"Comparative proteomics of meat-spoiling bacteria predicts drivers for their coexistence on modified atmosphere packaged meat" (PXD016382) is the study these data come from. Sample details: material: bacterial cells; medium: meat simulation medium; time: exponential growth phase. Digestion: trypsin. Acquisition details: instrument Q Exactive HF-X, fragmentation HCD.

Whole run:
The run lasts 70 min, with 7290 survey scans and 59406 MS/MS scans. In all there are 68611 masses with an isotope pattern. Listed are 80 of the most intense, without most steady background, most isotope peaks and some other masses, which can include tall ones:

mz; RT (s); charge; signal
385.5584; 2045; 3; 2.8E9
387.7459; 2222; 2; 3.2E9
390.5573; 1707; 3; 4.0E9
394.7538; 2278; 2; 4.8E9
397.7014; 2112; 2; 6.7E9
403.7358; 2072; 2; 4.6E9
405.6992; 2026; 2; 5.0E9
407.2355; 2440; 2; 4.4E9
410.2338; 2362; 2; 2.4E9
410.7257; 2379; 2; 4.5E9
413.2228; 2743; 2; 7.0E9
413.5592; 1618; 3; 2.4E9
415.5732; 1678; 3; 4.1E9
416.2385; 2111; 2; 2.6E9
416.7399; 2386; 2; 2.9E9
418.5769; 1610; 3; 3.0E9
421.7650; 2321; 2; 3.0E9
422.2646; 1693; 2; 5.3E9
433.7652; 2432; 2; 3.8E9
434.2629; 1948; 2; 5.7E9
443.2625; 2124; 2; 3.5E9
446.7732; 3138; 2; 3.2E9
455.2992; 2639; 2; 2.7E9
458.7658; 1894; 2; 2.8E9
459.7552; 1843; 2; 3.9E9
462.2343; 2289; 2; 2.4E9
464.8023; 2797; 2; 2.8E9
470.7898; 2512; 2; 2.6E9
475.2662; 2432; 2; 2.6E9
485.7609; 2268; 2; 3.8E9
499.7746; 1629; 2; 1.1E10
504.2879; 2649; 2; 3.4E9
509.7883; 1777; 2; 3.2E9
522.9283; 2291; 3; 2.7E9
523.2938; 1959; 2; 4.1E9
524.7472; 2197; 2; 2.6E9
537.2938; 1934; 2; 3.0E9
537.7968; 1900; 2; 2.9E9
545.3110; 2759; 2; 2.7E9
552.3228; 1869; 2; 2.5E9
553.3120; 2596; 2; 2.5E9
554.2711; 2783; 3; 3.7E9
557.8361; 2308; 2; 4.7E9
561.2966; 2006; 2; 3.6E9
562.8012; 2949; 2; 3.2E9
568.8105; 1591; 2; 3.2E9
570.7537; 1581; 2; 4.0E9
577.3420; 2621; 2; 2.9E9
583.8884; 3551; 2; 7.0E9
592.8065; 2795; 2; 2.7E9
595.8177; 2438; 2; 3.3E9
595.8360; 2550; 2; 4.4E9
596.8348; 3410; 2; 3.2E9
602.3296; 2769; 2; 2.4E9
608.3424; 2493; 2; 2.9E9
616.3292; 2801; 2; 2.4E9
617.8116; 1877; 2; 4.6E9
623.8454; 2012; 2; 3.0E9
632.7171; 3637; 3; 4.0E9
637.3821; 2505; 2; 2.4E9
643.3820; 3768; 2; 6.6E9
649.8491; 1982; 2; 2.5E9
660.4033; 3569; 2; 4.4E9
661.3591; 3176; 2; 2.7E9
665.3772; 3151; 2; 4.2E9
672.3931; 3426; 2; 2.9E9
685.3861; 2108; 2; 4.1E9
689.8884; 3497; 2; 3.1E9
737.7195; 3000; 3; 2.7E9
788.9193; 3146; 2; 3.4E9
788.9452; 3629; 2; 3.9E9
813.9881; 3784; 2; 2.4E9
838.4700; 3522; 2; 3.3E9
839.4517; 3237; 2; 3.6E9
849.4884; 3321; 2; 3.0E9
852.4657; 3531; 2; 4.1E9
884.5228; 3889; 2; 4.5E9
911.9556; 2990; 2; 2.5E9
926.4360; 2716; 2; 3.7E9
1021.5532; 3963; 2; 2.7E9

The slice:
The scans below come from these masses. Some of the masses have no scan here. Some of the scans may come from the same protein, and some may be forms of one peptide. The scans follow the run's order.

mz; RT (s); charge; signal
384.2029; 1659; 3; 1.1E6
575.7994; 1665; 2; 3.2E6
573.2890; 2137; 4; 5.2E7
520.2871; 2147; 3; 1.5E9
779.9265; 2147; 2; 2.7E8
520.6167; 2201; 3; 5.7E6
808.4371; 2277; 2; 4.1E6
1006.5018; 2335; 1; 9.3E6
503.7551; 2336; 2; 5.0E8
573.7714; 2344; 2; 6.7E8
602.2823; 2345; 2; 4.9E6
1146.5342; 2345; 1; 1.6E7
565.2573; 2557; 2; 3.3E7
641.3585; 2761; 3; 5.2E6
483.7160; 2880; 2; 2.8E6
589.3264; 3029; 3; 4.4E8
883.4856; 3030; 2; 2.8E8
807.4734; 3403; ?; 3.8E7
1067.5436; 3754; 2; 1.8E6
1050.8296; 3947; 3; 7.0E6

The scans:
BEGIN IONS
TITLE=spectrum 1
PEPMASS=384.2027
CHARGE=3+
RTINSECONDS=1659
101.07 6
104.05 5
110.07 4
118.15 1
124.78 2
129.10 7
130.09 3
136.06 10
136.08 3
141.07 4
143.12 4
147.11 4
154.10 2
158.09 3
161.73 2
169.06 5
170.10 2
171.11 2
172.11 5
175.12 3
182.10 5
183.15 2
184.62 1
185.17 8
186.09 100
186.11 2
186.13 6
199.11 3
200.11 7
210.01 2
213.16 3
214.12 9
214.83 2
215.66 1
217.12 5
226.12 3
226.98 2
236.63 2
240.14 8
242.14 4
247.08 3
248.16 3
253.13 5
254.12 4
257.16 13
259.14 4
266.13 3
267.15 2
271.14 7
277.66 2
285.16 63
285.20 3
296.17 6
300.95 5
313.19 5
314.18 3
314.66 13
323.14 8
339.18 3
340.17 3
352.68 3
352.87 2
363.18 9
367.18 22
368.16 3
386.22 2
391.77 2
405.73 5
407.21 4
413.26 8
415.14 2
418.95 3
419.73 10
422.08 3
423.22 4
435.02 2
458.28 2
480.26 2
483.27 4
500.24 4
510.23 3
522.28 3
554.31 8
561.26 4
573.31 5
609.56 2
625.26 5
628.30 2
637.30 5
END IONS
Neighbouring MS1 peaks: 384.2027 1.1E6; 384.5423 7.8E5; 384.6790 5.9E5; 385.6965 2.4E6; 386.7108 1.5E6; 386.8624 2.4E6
Peptide: none found

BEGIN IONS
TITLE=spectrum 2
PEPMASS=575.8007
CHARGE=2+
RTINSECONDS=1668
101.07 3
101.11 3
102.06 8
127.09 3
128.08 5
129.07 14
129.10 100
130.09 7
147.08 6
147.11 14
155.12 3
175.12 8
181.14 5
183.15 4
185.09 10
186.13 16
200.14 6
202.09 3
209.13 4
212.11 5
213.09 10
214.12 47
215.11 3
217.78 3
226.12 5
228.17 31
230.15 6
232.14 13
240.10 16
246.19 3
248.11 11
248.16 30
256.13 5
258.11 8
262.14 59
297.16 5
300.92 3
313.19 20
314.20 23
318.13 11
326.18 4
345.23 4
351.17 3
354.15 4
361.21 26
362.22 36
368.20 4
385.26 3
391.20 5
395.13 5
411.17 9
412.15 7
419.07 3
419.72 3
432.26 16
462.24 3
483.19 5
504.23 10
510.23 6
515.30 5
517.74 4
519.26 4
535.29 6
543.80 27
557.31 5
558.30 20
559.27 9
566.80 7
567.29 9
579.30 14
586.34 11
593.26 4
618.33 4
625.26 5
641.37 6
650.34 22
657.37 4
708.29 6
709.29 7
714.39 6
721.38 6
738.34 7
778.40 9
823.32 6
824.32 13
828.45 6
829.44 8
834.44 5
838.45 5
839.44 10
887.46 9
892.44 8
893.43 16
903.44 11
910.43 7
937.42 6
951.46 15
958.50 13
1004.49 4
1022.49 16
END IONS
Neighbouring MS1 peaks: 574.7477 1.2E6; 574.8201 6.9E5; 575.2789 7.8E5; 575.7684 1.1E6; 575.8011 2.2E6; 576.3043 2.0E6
Peptide: KAGGVLDM[+15.9949]DTK
Confidence in the match: probable, 90%
Interpreted peaks: 129.10 -> y1-H2O | 248.16 -> y2 | 543.80 -> parent-CH4SO^2+ | 1022.49 -> y10 | 951.46 -> y9 | 147.11 -> y1 | 958.50 -> y10-CH4SO | 903.44 -> b9 | 839.44 -> b9-CH4SO | 887.46 -> y9-CH4SO | 567.29 -> parent-NH3^2+ | 130.09 -> y1-NH3 | 738.34 -> y6 | 566.80 -> parent-H2O^2+ | 641.37 -> b7 | 510.23 -> y4 | 200.14 -> b2 | 230.15 -> y2-H2O | 297.16 -> b4-NH3 | 625.26 -> y5 | 1004.49 -> b10 | 101.11 -> a1
Probably co-isolated: EQNGAAM[+15.9949]SLGR, charge 2, m/z 575.28; its peaks: 175.12 -> y1 | 232.14 -> y2 | 258.11 -> b2 | 345.23 -> y3 | 432.26 -> y4 | 579.30 -> y5 | 650.34 -> y6 | 721.38 -> y7 | 778.40 -> y8 | 892.44 -> y9

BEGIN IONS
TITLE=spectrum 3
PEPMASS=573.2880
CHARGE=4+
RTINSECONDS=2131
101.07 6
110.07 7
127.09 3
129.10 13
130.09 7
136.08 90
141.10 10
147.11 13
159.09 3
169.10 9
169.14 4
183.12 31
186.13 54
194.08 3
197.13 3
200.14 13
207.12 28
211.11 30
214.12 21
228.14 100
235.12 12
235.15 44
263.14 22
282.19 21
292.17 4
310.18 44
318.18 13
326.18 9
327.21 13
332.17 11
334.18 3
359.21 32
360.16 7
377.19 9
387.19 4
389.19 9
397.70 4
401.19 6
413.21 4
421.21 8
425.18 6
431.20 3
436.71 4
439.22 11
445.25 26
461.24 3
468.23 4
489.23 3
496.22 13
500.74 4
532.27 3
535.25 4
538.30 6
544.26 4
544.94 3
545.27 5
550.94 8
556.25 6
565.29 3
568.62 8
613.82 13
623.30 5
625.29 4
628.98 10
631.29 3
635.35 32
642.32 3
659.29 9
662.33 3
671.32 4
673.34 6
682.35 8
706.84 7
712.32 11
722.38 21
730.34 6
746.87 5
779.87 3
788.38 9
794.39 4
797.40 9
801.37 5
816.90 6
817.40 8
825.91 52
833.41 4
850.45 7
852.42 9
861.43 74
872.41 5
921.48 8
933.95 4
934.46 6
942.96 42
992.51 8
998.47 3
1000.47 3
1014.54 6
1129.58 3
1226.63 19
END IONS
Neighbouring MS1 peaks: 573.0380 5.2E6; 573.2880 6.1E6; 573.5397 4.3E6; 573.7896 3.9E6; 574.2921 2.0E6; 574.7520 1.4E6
Peptide: GLQPFGGIRM[+15.9949]SEQAAESYGFK via the M+1 peak
Confidence in the match: likely, 70%
Interpreted peaks: 136.08 -> imm Y | 147.11 -> y1 | 712.32 -> y6-H2O | 817.40 -> y14^2+ isotope | 130.09 -> y1-NH3 | 816.90 -> y14^2+ | 730.34 -> y6 | 556.25 -> y10-H2O^2+ | 401.19 -> y7^2+ | 801.37 -> y7 | 872.41 -> y8 | 500.74 -> y9^2+ | 436.71 -> y8^2+ | 998.47 -> b19^2+ | 1000.47 -> y9 | 334.18 -> y3-NH3

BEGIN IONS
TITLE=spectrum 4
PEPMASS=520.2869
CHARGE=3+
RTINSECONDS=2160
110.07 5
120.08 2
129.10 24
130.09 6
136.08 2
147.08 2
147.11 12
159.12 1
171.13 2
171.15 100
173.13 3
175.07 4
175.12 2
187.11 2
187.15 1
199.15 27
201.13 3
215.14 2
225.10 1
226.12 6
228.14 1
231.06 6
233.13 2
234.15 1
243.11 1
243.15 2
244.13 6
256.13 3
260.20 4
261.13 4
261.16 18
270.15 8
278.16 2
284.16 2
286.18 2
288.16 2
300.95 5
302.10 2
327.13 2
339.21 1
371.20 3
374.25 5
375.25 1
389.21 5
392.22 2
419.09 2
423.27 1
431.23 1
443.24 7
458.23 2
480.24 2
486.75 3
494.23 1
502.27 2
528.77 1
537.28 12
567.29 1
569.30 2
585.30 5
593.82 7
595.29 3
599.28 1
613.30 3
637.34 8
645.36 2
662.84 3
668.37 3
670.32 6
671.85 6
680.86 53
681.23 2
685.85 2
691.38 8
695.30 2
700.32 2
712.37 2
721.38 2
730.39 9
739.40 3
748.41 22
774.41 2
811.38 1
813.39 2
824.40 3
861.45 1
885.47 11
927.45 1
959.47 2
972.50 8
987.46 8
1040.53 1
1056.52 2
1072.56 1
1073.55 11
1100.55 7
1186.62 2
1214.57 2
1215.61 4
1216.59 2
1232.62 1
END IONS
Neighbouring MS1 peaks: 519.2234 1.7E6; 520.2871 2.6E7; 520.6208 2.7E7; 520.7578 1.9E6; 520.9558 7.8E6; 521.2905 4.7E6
Peptide: VVSSITSHGPGYLNK
Confidence in the match: confident, 99%
Interpreted peaks: 171.15 -> a2 | 680.86 -> y13^2+ | 199.15 -> b2 | 129.10 -> y1-H2O | 748.41 -> y7 | 261.16 -> y2 | 537.28 -> y10^2+ | 147.11 -> y1 | 1073.55 -> y10 | 885.47 -> y8 | 730.39 -> y14^2+ | 637.34 -> y12^2+ | 972.50 -> y9 | 270.15 -> internal SSI-H2O | 691.38 -> y6 | 593.82 -> y11^2+ | 443.24 -> y8^2+ | 130.09 -> y1-NH3 | 244.13 -> y2-NH3 | 671.85 -> y13-H2O^2+ | 110.07 -> imm H | 585.30 -> y11-NH3^2+ | 389.21 -> internal SSIT | 175.07 -> internal SS | 486.75 -> y9^2+ | 201.13 -> internal SI | 173.13 -> internal SI-CO | 187.11 -> internal VS | 136.08 -> imm Y | 147.08 -> internal SS-CO | 721.38 -> y14-H2O^2+ | 288.16 -> internal SSI | 215.14 -> internal IT | 286.18 -> b3 | 1056.52 -> y10-NH3 | 243.15 -> y2-H2O | 431.23 -> internal PGYL | 228.14 -> internal LN | 159.12 -> internal VS-CO | 528.77 -> y10-NH3^2+ | 225.10 -> internal SH | 187.15 -> internal IT-CO

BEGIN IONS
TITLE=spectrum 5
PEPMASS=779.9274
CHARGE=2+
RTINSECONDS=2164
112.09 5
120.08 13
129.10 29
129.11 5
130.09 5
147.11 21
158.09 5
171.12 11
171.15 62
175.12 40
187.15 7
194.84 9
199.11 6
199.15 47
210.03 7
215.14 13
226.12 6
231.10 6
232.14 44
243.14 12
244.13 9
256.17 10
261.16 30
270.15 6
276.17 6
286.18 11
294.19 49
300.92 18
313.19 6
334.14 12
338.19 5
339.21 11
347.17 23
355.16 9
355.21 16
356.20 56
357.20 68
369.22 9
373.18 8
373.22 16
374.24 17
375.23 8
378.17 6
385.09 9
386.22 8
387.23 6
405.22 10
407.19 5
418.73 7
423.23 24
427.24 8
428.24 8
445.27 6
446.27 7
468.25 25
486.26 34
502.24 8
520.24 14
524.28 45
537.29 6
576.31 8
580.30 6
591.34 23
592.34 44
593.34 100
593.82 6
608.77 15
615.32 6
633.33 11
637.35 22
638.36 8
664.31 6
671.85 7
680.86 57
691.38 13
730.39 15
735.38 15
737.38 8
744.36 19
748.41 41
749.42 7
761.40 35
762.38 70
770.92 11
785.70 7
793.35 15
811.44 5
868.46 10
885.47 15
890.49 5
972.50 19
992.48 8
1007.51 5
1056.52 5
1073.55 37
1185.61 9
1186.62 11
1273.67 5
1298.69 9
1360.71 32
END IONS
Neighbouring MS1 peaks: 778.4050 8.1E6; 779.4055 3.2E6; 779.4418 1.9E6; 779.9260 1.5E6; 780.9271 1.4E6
The same neutral mass as scan 4, in a different charge state and at about the same time. Shared peaks include that scan's y7, y8, y9, y10, y11^2+, y12^2+, y13^2+ and y14^2+.
Peptide: VVSSITSHGPGYLNK
Confidence in the match: confident, 99%
Interpreted peaks: 171.15 -> a2 | 680.86 -> y13^2+ | 199.15 -> b2 | 748.41 -> y7 | 1073.55 -> y10 | 1360.71 -> y13 | 261.16 -> y2 | 129.10 -> y1-H2O | 637.35 -> y12^2+ | 147.11 -> y1 | 972.50 -> y9 | 374.24 -> y3 | 355.21 -> b4-H2O | 730.39 -> y14^2+ | 885.47 -> y8 | 691.38 -> y6 | 286.18 -> b3 | 770.92 -> parent-H2O^2+ | 1186.62 -> y11 | 868.46 -> b9 | 1185.61 -> b12 | 244.13 -> y2-NH3 | 1298.69 -> b13 | 671.85 -> y13-H2O^2+ | 387.23 -> internal VSSI | 593.82 -> y11^2+ | 130.09 -> y1-NH3 | 1273.67 -> y12 | 811.44 -> b8 | 1056.52 -> y10-NH3

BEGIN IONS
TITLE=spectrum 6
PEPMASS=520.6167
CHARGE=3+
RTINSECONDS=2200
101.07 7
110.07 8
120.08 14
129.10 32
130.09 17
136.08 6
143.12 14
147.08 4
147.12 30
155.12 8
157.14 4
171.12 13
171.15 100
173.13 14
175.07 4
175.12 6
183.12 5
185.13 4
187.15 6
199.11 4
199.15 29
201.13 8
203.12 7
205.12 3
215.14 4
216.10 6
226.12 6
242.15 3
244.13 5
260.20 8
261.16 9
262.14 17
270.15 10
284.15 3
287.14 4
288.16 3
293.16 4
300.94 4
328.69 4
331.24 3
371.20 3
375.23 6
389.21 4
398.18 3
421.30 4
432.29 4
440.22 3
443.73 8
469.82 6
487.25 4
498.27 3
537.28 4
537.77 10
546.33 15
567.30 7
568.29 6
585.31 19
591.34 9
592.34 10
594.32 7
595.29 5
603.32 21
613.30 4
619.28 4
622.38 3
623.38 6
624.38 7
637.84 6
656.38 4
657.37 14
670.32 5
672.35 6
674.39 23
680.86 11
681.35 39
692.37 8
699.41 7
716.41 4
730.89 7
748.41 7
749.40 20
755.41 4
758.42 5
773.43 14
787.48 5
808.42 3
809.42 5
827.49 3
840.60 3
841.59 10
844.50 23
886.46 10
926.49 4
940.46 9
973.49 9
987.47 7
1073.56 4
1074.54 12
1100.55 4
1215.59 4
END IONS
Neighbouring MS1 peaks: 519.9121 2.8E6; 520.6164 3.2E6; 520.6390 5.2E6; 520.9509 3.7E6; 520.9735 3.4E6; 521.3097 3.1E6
Against scan 5, this peptide measures about 0.99 Da heavier. Shared peaks include scan 5's b2 and y1. Shifted by that mass: scan 5's y2 to 262.14, y3 to 375.23, y6 to 692.37, y7 to 749.40, y8 to 886.46.
Peptide: VVSSITSHGPGYLN[+0.9840]K
Confidence in the match: confident, 98%
Interpreted peaks: 171.15 -> a2 | 681.35 -> y13^2+ | 129.10 -> y1-H2O | 147.12 -> y1 | 199.15 -> b2 | 749.40 -> y7 | 585.31 -> y11-H2O^2+ | 130.09 -> y1-NH3 | 262.14 -> y2 | 1074.54 -> y10 | 537.77 -> y10^2+ | 886.46 -> y8 | 270.15 -> internal SSI-H2O | 973.49 -> y9 | 692.37 -> y6 | 110.07 -> imm H | 443.73 -> y8^2+ | 730.89 -> y14^2+ | 594.32 -> y11^2+ | 672.35 -> y13-H2O^2+ | 637.84 -> y12^2+ | 136.08 -> imm Y | 375.23 -> y3 | 244.13 -> y2-H2O | 487.25 -> y9^2+ | 389.21 -> internal SSIT | 288.16 -> internal SSI

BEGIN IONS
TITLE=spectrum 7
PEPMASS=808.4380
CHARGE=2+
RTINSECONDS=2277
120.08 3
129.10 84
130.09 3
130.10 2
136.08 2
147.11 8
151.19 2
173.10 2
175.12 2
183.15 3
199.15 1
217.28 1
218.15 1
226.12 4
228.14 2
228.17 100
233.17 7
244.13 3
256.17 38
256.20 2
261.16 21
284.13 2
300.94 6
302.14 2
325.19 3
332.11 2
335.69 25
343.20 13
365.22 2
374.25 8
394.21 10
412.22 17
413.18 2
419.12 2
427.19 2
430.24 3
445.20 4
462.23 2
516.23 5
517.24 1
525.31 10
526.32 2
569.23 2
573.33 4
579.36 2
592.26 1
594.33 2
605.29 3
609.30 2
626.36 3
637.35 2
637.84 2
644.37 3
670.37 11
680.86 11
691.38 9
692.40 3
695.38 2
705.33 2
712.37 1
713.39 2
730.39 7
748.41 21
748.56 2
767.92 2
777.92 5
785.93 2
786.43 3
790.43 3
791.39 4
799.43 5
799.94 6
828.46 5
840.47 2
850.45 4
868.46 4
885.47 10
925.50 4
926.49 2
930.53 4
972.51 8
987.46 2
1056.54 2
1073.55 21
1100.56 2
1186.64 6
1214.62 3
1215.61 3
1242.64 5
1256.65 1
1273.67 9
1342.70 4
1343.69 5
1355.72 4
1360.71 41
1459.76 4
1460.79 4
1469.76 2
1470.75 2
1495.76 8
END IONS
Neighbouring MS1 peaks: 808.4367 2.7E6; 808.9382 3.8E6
Against scan 5, the neutral mass is about 57.02 Da heavier. The peaks in common include scan 5's y8, y9, y10, y11, y12, y13, y13^2+ and y14^2+. Moved by the same mass: scan 5's b2 to 256.17, b3 to 343.20, b8 to 868.46, b12 to 1242.64, b13 to 1355.72.
Peptide: [+57.0215]-VVSSITSHGPGYLNK
Confidence in the match: possible, 60%
Interpreted peaks: 228.17 -> a2 | 129.10 -> a1 | 1360.71 -> y13 | 256.17 -> b2 | 748.41 -> y7 | 261.16 -> y2 | 1073.55 -> y10 | 412.22 -> b4-H2O | 343.20 -> b3 | 680.86 -> y13^2+ | 525.31 -> b5-H2O | 885.47 -> y8 | 1273.67 -> y12 | 691.38 -> y6 | 972.51 -> y9 | 374.25 -> y3 | 147.11 -> y1 | 730.39 -> y14^2+ | 799.94 -> parent-H2O^2+ isotope | 1186.64 -> y11 | 1242.64 -> b12 | 799.43 -> parent-H2O^2+ | 1343.69 -> y13-H2O isotope | 1355.72 -> b13 | 850.45 -> b8-H2O | 868.46 -> b8 | 1342.70 -> y13-H2O | 325.19 -> b3-H2O | 430.24 -> b4 | 644.37 -> b6 | 244.13 -> y2-NH3 | 130.09 -> y1-NH3 | 626.36 -> b6-H2O | 1470.75 -> b14 isotope | 136.08 -> imm Y | 840.47 -> a8 | 228.14 -> internal LN | 1469.76 -> b14 | 594.33 -> y5 | 713.39 -> b7-H2O | 1256.65 -> y12-NH3

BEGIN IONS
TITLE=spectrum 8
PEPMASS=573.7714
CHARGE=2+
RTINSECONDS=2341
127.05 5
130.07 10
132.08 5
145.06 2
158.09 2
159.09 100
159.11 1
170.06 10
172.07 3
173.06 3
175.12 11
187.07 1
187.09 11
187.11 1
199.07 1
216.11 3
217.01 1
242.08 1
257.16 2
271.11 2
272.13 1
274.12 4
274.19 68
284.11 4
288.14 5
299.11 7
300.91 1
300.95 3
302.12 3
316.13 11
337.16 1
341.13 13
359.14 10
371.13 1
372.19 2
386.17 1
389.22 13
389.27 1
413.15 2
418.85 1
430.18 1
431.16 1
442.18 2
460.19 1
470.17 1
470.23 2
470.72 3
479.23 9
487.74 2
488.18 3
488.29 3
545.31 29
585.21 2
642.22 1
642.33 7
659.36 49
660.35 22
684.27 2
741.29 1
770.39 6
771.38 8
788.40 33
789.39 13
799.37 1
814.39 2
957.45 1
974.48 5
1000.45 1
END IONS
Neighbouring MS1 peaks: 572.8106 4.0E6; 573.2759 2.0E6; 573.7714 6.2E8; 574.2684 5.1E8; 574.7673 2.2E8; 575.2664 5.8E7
Peptide: GDWENGVDVR
Confidence in the match: confident, 99%
Interpreted peaks: 159.09 -> imm W | 274.19 -> y2 | 659.36 -> y6 | 788.40 -> y7 | 545.31 -> y5 | 341.13 -> b3-H2O | 389.22 -> y3 | 316.13 -> internal WE | 175.12 -> y1 | 359.14 -> b3 | 479.23 -> y8-NH3^2+ | 771.38 -> y7-NH3 | 642.33 -> y6-NH3 | 770.39 -> y7-H2O | 288.14 -> internal WE-CO | 974.48 -> y8 | 274.12 -> internal DW-CO | 173.06 -> b2 | 488.18 -> b4 | 488.29 -> y4 | 302.12 -> internal DW | 172.07 -> internal NG | 145.06 -> a2 | 585.21 -> b5-NH3 | 487.74 -> y8^2+ | 158.09 -> y1-NH3 | 413.15 -> internal DWE-H2O | 372.19 -> y3-NH3 | 257.16 -> y2-NH3 | 642.22 -> b6-NH3 | 431.16 -> internal DWE | 957.45 -> y8-NH3 | 460.19 -> a4 | 430.18 -> internal WEN | 386.17 -> internal NGVD | 272.13 -> internal GVD | 741.29 -> b7-NH3

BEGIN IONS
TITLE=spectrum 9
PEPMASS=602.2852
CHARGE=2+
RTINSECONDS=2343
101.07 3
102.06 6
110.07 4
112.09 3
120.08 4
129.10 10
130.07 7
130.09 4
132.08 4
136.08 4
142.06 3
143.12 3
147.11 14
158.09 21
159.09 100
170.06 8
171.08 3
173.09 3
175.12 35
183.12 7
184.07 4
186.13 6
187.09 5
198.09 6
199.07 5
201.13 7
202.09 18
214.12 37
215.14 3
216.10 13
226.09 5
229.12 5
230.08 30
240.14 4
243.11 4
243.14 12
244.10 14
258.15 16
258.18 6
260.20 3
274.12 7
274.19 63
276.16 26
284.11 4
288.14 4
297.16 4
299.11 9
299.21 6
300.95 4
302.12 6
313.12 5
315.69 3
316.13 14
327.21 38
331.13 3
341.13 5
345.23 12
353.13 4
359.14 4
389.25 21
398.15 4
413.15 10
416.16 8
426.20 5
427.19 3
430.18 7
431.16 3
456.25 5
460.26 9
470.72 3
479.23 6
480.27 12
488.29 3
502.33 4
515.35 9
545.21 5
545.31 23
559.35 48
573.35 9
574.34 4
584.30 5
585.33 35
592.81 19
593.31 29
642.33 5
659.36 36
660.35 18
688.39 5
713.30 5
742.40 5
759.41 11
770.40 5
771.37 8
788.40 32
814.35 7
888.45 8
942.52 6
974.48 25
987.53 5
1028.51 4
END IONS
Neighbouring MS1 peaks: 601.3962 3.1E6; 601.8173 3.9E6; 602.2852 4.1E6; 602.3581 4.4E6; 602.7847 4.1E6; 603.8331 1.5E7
Against scan 8, the neutral mass is about 57.03 Da heavier. The peaks in common include that scan's y1, y2, y4, y5, y6, y7 and y8. Moved by the same mass: scan 8's b2 to 230.08, b3 to 416.16, b4 to 545.21.
Peptide: [+57.0215]-GDWENGVDVR
Confidence in the match: likely, 65%
Alternative assignments: GD[+57.0215]WENGVDVR - unlikely, 5%
The doubt is over which residue is modified.
Interpreted peaks for the first candidate: 159.09 -> imm W | 274.19 -> y2 | 659.36 -> y6 | 175.12 -> y1 | 788.40 -> y7 | 230.08 -> b2 | 974.48 -> y8 | 545.31 -> y5 | 158.09 -> y1-NH3 | 202.09 -> a2 | 413.15 -> internal DWE-H2O | 771.37 -> y7-NH3 | 416.16 -> b3 | 430.18 -> internal WEN | 102.06 -> imm E | 479.23 -> y8-NH3^2+ | 642.33 -> y6-NH3 | 770.40 -> y7-H2O | 545.21 -> b4 | 398.15 -> b3-H2O | 112.09 -> imm R-NH3 | 488.29 -> y4 | 431.16 -> internal DWE

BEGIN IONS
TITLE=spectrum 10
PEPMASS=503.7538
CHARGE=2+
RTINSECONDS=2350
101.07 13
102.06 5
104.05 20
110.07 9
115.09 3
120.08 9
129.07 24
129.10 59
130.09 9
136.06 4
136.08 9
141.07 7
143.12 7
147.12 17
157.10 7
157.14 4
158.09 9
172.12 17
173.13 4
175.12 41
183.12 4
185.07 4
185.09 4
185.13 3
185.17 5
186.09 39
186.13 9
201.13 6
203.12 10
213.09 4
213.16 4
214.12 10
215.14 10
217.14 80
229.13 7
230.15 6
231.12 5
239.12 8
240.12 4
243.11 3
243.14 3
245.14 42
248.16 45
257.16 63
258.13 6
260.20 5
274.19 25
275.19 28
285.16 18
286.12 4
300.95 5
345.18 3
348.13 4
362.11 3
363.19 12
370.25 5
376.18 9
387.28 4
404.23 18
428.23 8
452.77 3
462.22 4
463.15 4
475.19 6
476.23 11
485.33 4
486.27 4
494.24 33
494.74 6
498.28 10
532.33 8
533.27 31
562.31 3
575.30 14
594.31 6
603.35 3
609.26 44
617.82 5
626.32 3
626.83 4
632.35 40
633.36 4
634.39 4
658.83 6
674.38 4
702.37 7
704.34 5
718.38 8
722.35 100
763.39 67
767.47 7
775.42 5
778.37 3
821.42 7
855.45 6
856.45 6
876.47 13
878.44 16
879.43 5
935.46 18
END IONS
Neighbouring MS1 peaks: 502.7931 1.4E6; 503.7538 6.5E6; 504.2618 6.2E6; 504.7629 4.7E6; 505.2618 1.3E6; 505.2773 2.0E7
Peptide: AGGVLDMDTK
Confidence in the match: confident, 99%
Interpreted peaks: 722.35 -> y6 | 257.16 -> a4 | 129.10 -> y1-H2O | 248.16 -> y2 | 609.26 -> y5 | 186.09 -> b3 | 494.24 -> y4 | 129.07 -> b2 | 104.05 -> imm M | 935.46 -> y9 | 285.16 -> b4 | 147.12 -> y1 | 878.44 -> y8 | 101.07 -> a2 | 363.19 -> y3 | 214.12 -> internal GGV | 158.09 -> a3 | 130.09 -> y1-NH3 | 821.42 -> y7 | 230.15 -> y2-H2O | 494.74 -> parent-H2O^2+ | 704.34 -> y6-H2O | 348.13 -> internal MDT | 463.15 -> internal DMDT | 362.11 -> internal DMD | 345.18 -> y3-H2O

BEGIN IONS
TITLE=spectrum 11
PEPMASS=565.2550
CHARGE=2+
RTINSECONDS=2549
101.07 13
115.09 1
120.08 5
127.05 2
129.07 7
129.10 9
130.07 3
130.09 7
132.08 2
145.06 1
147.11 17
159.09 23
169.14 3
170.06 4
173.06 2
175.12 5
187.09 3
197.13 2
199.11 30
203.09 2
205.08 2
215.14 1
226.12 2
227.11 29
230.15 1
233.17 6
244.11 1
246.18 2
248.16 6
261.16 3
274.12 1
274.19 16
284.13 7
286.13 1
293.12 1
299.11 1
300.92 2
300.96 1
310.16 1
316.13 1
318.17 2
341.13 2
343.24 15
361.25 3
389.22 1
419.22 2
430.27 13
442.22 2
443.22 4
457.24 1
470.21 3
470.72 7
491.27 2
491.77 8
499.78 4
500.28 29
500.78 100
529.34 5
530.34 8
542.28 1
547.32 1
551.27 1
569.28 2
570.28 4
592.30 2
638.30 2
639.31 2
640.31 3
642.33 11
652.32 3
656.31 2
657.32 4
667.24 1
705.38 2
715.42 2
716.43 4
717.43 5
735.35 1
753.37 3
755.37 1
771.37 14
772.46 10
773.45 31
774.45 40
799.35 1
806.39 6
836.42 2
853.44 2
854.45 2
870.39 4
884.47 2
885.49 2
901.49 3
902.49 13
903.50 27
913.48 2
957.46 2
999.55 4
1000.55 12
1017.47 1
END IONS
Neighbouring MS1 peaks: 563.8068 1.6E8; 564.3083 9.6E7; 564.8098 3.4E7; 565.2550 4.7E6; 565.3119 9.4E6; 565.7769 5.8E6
Peptide: GDWEN[-17.0265]GVDVR
Confidence in the match: unlikely, 35%
Interpreted peaks: 159.09 -> imm W | 274.19 -> y2 | 771.37 -> y7 | 642.33 -> y6 | 470.72 -> y8-NH3^2+ | 175.12 -> y1 | 753.37 -> y7-H2O | 341.13 -> b3-H2O | 957.46 -> y8 | 173.06 -> b2 | 389.22 -> y3 | 145.06 -> a2

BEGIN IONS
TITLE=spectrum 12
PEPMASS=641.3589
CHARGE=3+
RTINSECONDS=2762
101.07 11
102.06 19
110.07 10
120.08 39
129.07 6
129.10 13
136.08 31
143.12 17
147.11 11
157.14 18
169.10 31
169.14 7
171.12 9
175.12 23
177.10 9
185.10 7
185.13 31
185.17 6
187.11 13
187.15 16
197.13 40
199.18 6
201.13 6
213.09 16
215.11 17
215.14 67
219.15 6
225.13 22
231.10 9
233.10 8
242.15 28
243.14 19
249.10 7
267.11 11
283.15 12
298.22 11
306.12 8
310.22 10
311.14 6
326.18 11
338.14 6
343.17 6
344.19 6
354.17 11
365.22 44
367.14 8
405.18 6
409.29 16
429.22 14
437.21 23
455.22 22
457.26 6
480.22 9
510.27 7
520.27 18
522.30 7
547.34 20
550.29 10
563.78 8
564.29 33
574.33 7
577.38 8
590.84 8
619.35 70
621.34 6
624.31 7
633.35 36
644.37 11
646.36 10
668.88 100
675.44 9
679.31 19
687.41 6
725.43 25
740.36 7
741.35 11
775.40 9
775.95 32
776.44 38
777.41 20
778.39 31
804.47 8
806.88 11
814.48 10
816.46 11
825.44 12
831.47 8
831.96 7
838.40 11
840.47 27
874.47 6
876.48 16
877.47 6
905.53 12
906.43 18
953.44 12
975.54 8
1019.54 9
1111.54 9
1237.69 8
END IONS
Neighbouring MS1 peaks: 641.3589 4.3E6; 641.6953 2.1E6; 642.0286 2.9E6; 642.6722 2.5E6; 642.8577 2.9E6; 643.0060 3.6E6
Peptide: ELETIVGFQTEKPFKR
Confidence in the match: confident, 99%
Interpreted peaks: 668.88 -> y11^2+ | 619.35 -> y10^2+ | 215.14 -> a2 | 120.08 -> imm F | 775.95 -> y13^2+ | 840.47 -> y14^2+ | 725.43 -> y12^2+ | 175.12 -> y1 | 455.22 -> b4-H2O | 225.13 -> b2-H2O | 547.34 -> y4 | 243.14 -> b2 | 102.06 -> a1 | 905.53 -> y7 | 354.17 -> b3-H2O | 101.07 -> imm Q | 675.44 -> y5 | 590.84 -> y9^2+ | 1237.69 -> y10 | 831.47 -> y14-H2O^2+ | 831.96 -> y14-NH3^2+ | 874.47 -> b15^2+ | 344.19 -> a3

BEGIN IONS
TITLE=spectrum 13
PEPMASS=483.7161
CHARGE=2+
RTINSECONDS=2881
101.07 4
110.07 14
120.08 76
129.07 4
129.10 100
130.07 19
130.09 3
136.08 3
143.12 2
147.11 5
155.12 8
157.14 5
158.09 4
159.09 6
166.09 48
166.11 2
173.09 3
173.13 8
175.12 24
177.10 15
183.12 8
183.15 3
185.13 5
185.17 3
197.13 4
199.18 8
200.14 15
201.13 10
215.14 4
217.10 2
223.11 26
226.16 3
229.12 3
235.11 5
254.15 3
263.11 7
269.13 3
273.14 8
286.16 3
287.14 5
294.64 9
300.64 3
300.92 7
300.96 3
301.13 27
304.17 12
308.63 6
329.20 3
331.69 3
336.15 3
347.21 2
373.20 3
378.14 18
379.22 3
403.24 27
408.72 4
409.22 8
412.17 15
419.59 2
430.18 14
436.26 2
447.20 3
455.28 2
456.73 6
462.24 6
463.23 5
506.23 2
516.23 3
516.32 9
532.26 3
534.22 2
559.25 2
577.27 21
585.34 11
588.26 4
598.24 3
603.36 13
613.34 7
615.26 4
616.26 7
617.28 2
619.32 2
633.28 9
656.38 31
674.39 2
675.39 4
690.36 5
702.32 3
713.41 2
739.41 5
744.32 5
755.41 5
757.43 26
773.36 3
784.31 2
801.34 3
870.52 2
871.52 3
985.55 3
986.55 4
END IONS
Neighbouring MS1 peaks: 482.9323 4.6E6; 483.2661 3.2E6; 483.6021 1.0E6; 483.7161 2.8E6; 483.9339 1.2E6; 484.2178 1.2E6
Peptide: HYEWQGF
Confidence in the match: probable, 90%
Interpreted peaks: 120.08 -> imm F | 166.09 -> y1 | 301.13 -> b2 | 223.11 -> y2 | 412.17 -> b3-H2O | 430.18 -> b3 | 110.07 -> imm H | 273.14 -> a2 | 616.26 -> b4 | 159.09 -> imm W | 308.63 -> b4^2+ | 744.32 -> b5 | 588.26 -> a4 | 101.07 -> imm Q | 136.08 -> imm Y | 801.34 -> b6 | 598.24 -> b4-H2O | 784.31 -> b6-NH3

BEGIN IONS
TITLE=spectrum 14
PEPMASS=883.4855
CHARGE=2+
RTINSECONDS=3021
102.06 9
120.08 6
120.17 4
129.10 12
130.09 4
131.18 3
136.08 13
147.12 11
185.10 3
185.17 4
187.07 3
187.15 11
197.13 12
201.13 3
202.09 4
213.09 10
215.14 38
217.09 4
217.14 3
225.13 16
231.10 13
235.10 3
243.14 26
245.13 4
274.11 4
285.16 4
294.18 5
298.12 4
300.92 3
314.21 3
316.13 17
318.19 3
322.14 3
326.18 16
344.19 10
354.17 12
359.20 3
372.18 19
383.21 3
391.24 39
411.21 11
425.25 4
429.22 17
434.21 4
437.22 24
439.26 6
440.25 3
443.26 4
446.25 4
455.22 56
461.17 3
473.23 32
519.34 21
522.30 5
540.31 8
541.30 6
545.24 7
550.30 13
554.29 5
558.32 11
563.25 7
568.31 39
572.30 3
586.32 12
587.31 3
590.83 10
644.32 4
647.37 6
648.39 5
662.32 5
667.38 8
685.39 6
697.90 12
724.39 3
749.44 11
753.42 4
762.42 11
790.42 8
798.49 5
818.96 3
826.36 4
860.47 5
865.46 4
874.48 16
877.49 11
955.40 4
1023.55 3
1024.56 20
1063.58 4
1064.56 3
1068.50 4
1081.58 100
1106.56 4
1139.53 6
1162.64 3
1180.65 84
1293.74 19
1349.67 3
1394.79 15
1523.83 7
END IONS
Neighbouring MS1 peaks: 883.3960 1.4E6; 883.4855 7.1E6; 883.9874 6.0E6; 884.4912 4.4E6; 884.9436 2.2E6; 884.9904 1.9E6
Compared with scan 12, this peptide measures about 156.10 Da lighter. Shared peaks include scan 12's b2. Shifted by that mass, divided by the ion's charge: that scan's y4 to 391.24 (y3 here), y5 to 519.34 (y4 here), y7 to 749.44 (y6 here), y10 to 1081.58 (y9 here), y10^2+ to 541.30 (y9^2+ here).
Peptide: ELETIVGFQTEKPFK
Confidence in the match: confident, 99%
Interpreted peaks: 1081.58 -> y9 | 1180.65 -> y10 | 455.22 -> b4-H2O | 391.24 -> y3 | 568.31 -> b5-H2O | 215.14 -> a2 | 473.23 -> b4 | 243.14 -> b2 | 519.34 -> y4 | 1024.56 -> y8 | 372.18 -> b3 | 1293.74 -> y11 | 874.48 -> parent-H2O^2+ | 225.13 -> b2-H2O | 1394.79 -> y12 | 231.10 -> internal ET | 586.32 -> b5 | 354.17 -> b3-H2O | 129.10 -> y1-H2O | 697.90 -> y12^2+ | 749.44 -> y6 | 762.42 -> y13^2+ | 147.12 -> y1 | 558.32 -> a5 | 877.49 -> y7 | 213.09 -> internal ET-H2O | 344.19 -> a3 | 590.83 -> y10^2+ | 102.06 -> a1 | 667.38 -> b6-H2O | 1523.83 -> y13 | 541.30 -> y9^2+ | 647.37 -> y11^2+ | 685.39 -> b6 | 120.08 -> imm F | 294.18 -> y2 | 245.13 -> internal PF | 130.09 -> y1-NH3 | 434.21 -> internal GFQT | 443.26 -> internal ETIV | 753.42 -> y13-H2O^2+ | 1063.58 -> y9-H2O | 359.20 -> internal TEK | 818.96 -> y14^2+ | 217.14 -> internal PF-CO | 1162.64 -> y10-H2O | 314.21 -> internal TIV | 724.39 -> b7-H2O | 1064.56 -> y9-NH3

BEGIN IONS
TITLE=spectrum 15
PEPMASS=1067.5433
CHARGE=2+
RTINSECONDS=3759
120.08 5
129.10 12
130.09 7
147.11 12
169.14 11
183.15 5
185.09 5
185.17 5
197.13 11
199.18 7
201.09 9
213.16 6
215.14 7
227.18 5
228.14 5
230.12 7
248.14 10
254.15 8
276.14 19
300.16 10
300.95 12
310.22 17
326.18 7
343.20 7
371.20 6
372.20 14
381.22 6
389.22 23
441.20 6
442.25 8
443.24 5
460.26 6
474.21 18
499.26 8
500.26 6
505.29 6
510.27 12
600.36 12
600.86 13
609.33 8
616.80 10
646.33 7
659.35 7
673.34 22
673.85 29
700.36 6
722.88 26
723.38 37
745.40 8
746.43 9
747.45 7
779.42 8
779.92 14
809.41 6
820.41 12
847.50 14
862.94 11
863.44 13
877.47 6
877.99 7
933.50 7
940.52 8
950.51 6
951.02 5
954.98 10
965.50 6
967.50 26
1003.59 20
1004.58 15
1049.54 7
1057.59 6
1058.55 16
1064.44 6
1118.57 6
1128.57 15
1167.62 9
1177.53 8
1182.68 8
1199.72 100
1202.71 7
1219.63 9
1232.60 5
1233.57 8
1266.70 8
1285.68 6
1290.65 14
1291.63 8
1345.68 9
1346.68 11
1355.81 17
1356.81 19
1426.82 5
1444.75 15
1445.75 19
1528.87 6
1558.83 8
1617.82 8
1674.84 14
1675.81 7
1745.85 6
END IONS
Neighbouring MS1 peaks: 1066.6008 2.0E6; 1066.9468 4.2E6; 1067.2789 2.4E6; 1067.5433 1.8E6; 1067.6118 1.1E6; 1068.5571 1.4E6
Peptide: QFLAGPTEATNALWEQVMK
Confidence in the match: probable, 90%
Interpreted peaks: 389.22 -> b3 | 276.14 -> b2 | 1058.55 -> parent-H2O^2+ | 372.20 -> b3-NH3 | 1674.84 -> y15 | 1290.65 -> y11 | 147.11 -> y1 | 129.10 -> y1-H2O | 820.41 -> y6 | 248.14 -> a2 | 1219.63 -> y10 | 442.25 -> b4-H2O | 1617.82 -> y14 | 499.26 -> b5-H2O | 933.50 -> y7 | 130.09 -> y1-NH3 | 505.29 -> y4 | 1745.85 -> y16 | 1118.57 -> y9 | 809.41 -> y14^2+ | 500.26 -> b5-NH3 | 460.26 -> b4 | 120.08 -> imm F | 443.24 -> b4-NH3

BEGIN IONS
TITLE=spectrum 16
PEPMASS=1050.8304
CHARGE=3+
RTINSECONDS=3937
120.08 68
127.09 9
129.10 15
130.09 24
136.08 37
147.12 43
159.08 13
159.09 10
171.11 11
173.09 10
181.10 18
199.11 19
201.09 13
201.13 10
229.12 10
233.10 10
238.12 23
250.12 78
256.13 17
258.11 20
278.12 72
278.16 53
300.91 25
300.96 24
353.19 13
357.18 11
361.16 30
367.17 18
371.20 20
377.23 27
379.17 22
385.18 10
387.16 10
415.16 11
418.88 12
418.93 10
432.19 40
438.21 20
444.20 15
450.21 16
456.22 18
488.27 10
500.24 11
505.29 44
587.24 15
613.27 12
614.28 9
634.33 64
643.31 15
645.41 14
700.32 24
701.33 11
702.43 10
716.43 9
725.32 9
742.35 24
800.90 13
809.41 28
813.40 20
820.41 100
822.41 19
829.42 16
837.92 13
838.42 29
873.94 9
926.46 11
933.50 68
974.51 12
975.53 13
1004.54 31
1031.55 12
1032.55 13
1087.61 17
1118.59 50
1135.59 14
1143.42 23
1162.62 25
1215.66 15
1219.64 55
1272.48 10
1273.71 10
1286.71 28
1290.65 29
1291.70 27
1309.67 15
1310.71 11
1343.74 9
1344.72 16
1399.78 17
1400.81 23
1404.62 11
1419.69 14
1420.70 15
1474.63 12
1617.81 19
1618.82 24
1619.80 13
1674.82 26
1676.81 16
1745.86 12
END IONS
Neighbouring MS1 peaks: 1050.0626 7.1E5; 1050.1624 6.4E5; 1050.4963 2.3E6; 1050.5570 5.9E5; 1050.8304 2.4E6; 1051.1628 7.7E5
Peptide: NYTAYDGDDQFLAGPTEATNALWEQVMK via the M+2 peak
Confidence in the match: confident, 99%
Interpreted peaks: 820.41 -> y6 | 250.12 -> a2 | 278.12 -> b2 | 120.08 -> imm F | 933.50 -> y7 | 634.33 -> y5 | 1219.64 -> y10 | 278.16 -> y2 | 1118.59 -> y9 | 505.29 -> y4 | 147.12 -> y1 | 432.19 -> b4-H2O | 136.08 -> imm Y | 1004.54 -> y8 | 361.16 -> b3-H2O | 1290.65 -> y11 | 838.42 -> y15^2+ isotope | 809.41 -> y14^2+ | 377.23 -> y3 | 1674.82 -> y15 | 130.09 -> y1-NH3 | 1618.82 -> y14 isotope | 1143.42 -> b10 | 238.12 -> internal GPT-H2O | 379.17 -> b3 | 258.11 -> internal EQ | 199.11 -> internal PT | 1617.81 -> y14 | 181.10 -> internal PT-H2O | 256.13 -> internal GPT | 450.21 -> b4 | 829.42 -> y15-NH3^2+ | 444.20 -> internal WEQ | 1420.70 -> y12 isotope | 129.10 -> y1-H2O | 1419.69 -> y12 | 800.90 -> y14-NH3^2+ | 201.09 -> internal EA | 837.92 -> y15^2+ | 1474.63 -> b13 | 1745.86 -> y16 | 613.27 -> b5 | 500.24 -> internal PTEAT | 171.11 -> internal PT-CO | 357.18 -> internal EQV | 159.09 -> imm W | 173.09 -> internal TA | 488.27 -> y4-NH3 | 1272.48 -> b11-H2O | 385.18 -> internal GPTE

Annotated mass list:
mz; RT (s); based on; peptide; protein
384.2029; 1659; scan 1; unassigned; -
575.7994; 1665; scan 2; KAGGVLDM[+15.9949]DTK; Formate acetyltransferase (A0A291KJ35)
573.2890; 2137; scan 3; GLQPFGGIRM[+15.9949]SEQAAESYGFK via the M+1 peak (uncertain); Formate acetyltransferase (A0A291KJ35), if the peptide is right
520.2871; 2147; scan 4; VVSSITSHGPGYLNK; Formate acetyltransferase (A0A291KJ35)
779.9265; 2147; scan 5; VVSSITSHGPGYLNK; Formate acetyltransferase (A0A291KJ35)
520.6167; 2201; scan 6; VVSSITSHGPGYLN[+0.9840]K; Formate acetyltransferase (A0A291KJ35)
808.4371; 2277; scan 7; [+57.0215]-VVSSITSHGPGYLNK (uncertain); Formate acetyltransferase (A0A291KJ35), if the peptide is right
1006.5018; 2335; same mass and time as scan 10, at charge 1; AGGVLDMDTK; Formate acetyltransferase (A0A291KJ35)
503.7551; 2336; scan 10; AGGVLDMDTK; Formate acetyltransferase (A0A291KJ35)
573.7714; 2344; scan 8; GDWENGVDVR; Formate acetyltransferase (A0A291KJ35)
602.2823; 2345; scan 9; [+57.0215]-GDWENGVDVR (uncertain); Formate acetyltransferase (A0A291KJ35), if the peptide is right
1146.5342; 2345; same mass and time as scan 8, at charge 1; GDWENGVDVR; Formate acetyltransferase (A0A291KJ35)
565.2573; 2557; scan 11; GDWEN[-17.0265]GVDVR (only a guess); Formate acetyltransferase (A0A291KJ35), if the peptide is right
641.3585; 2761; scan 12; ELETIVGFQTEKPFKR; Formate acetyltransferase (A0A291KJ35)
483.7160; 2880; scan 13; HYEWQGF; Formate acetyltransferase (A0A291KJ35)
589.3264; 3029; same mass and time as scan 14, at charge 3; ELETIVGFQTEKPFK; Formate acetyltransferase (A0A291KJ35)
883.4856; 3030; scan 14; ELETIVGFQTEKPFK; Formate acetyltransferase (A0A291KJ35)
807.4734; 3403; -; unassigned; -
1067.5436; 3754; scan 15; QFLAGPTEATNALWEQVMK; Formate acetyltransferase (A0A291KJ35)
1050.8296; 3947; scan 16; NYTAYDGDDQFLAGPTEATNALWEQVMK via the M+2 peak; Formate acetyltransferase (A0A291KJ35)

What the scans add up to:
- Scans 2, 4, 5, 6, 8, 10, 12, 13, 14, 15 and 16: 9 peptides of Formate acetyltransferase (CNY62_04630, A0A291KJ35). These scans cover residues 9-15, 18-27, 33-60 and 67-108 of its 750 residues. Scans 3, 7, 9 and 11 may belong here too.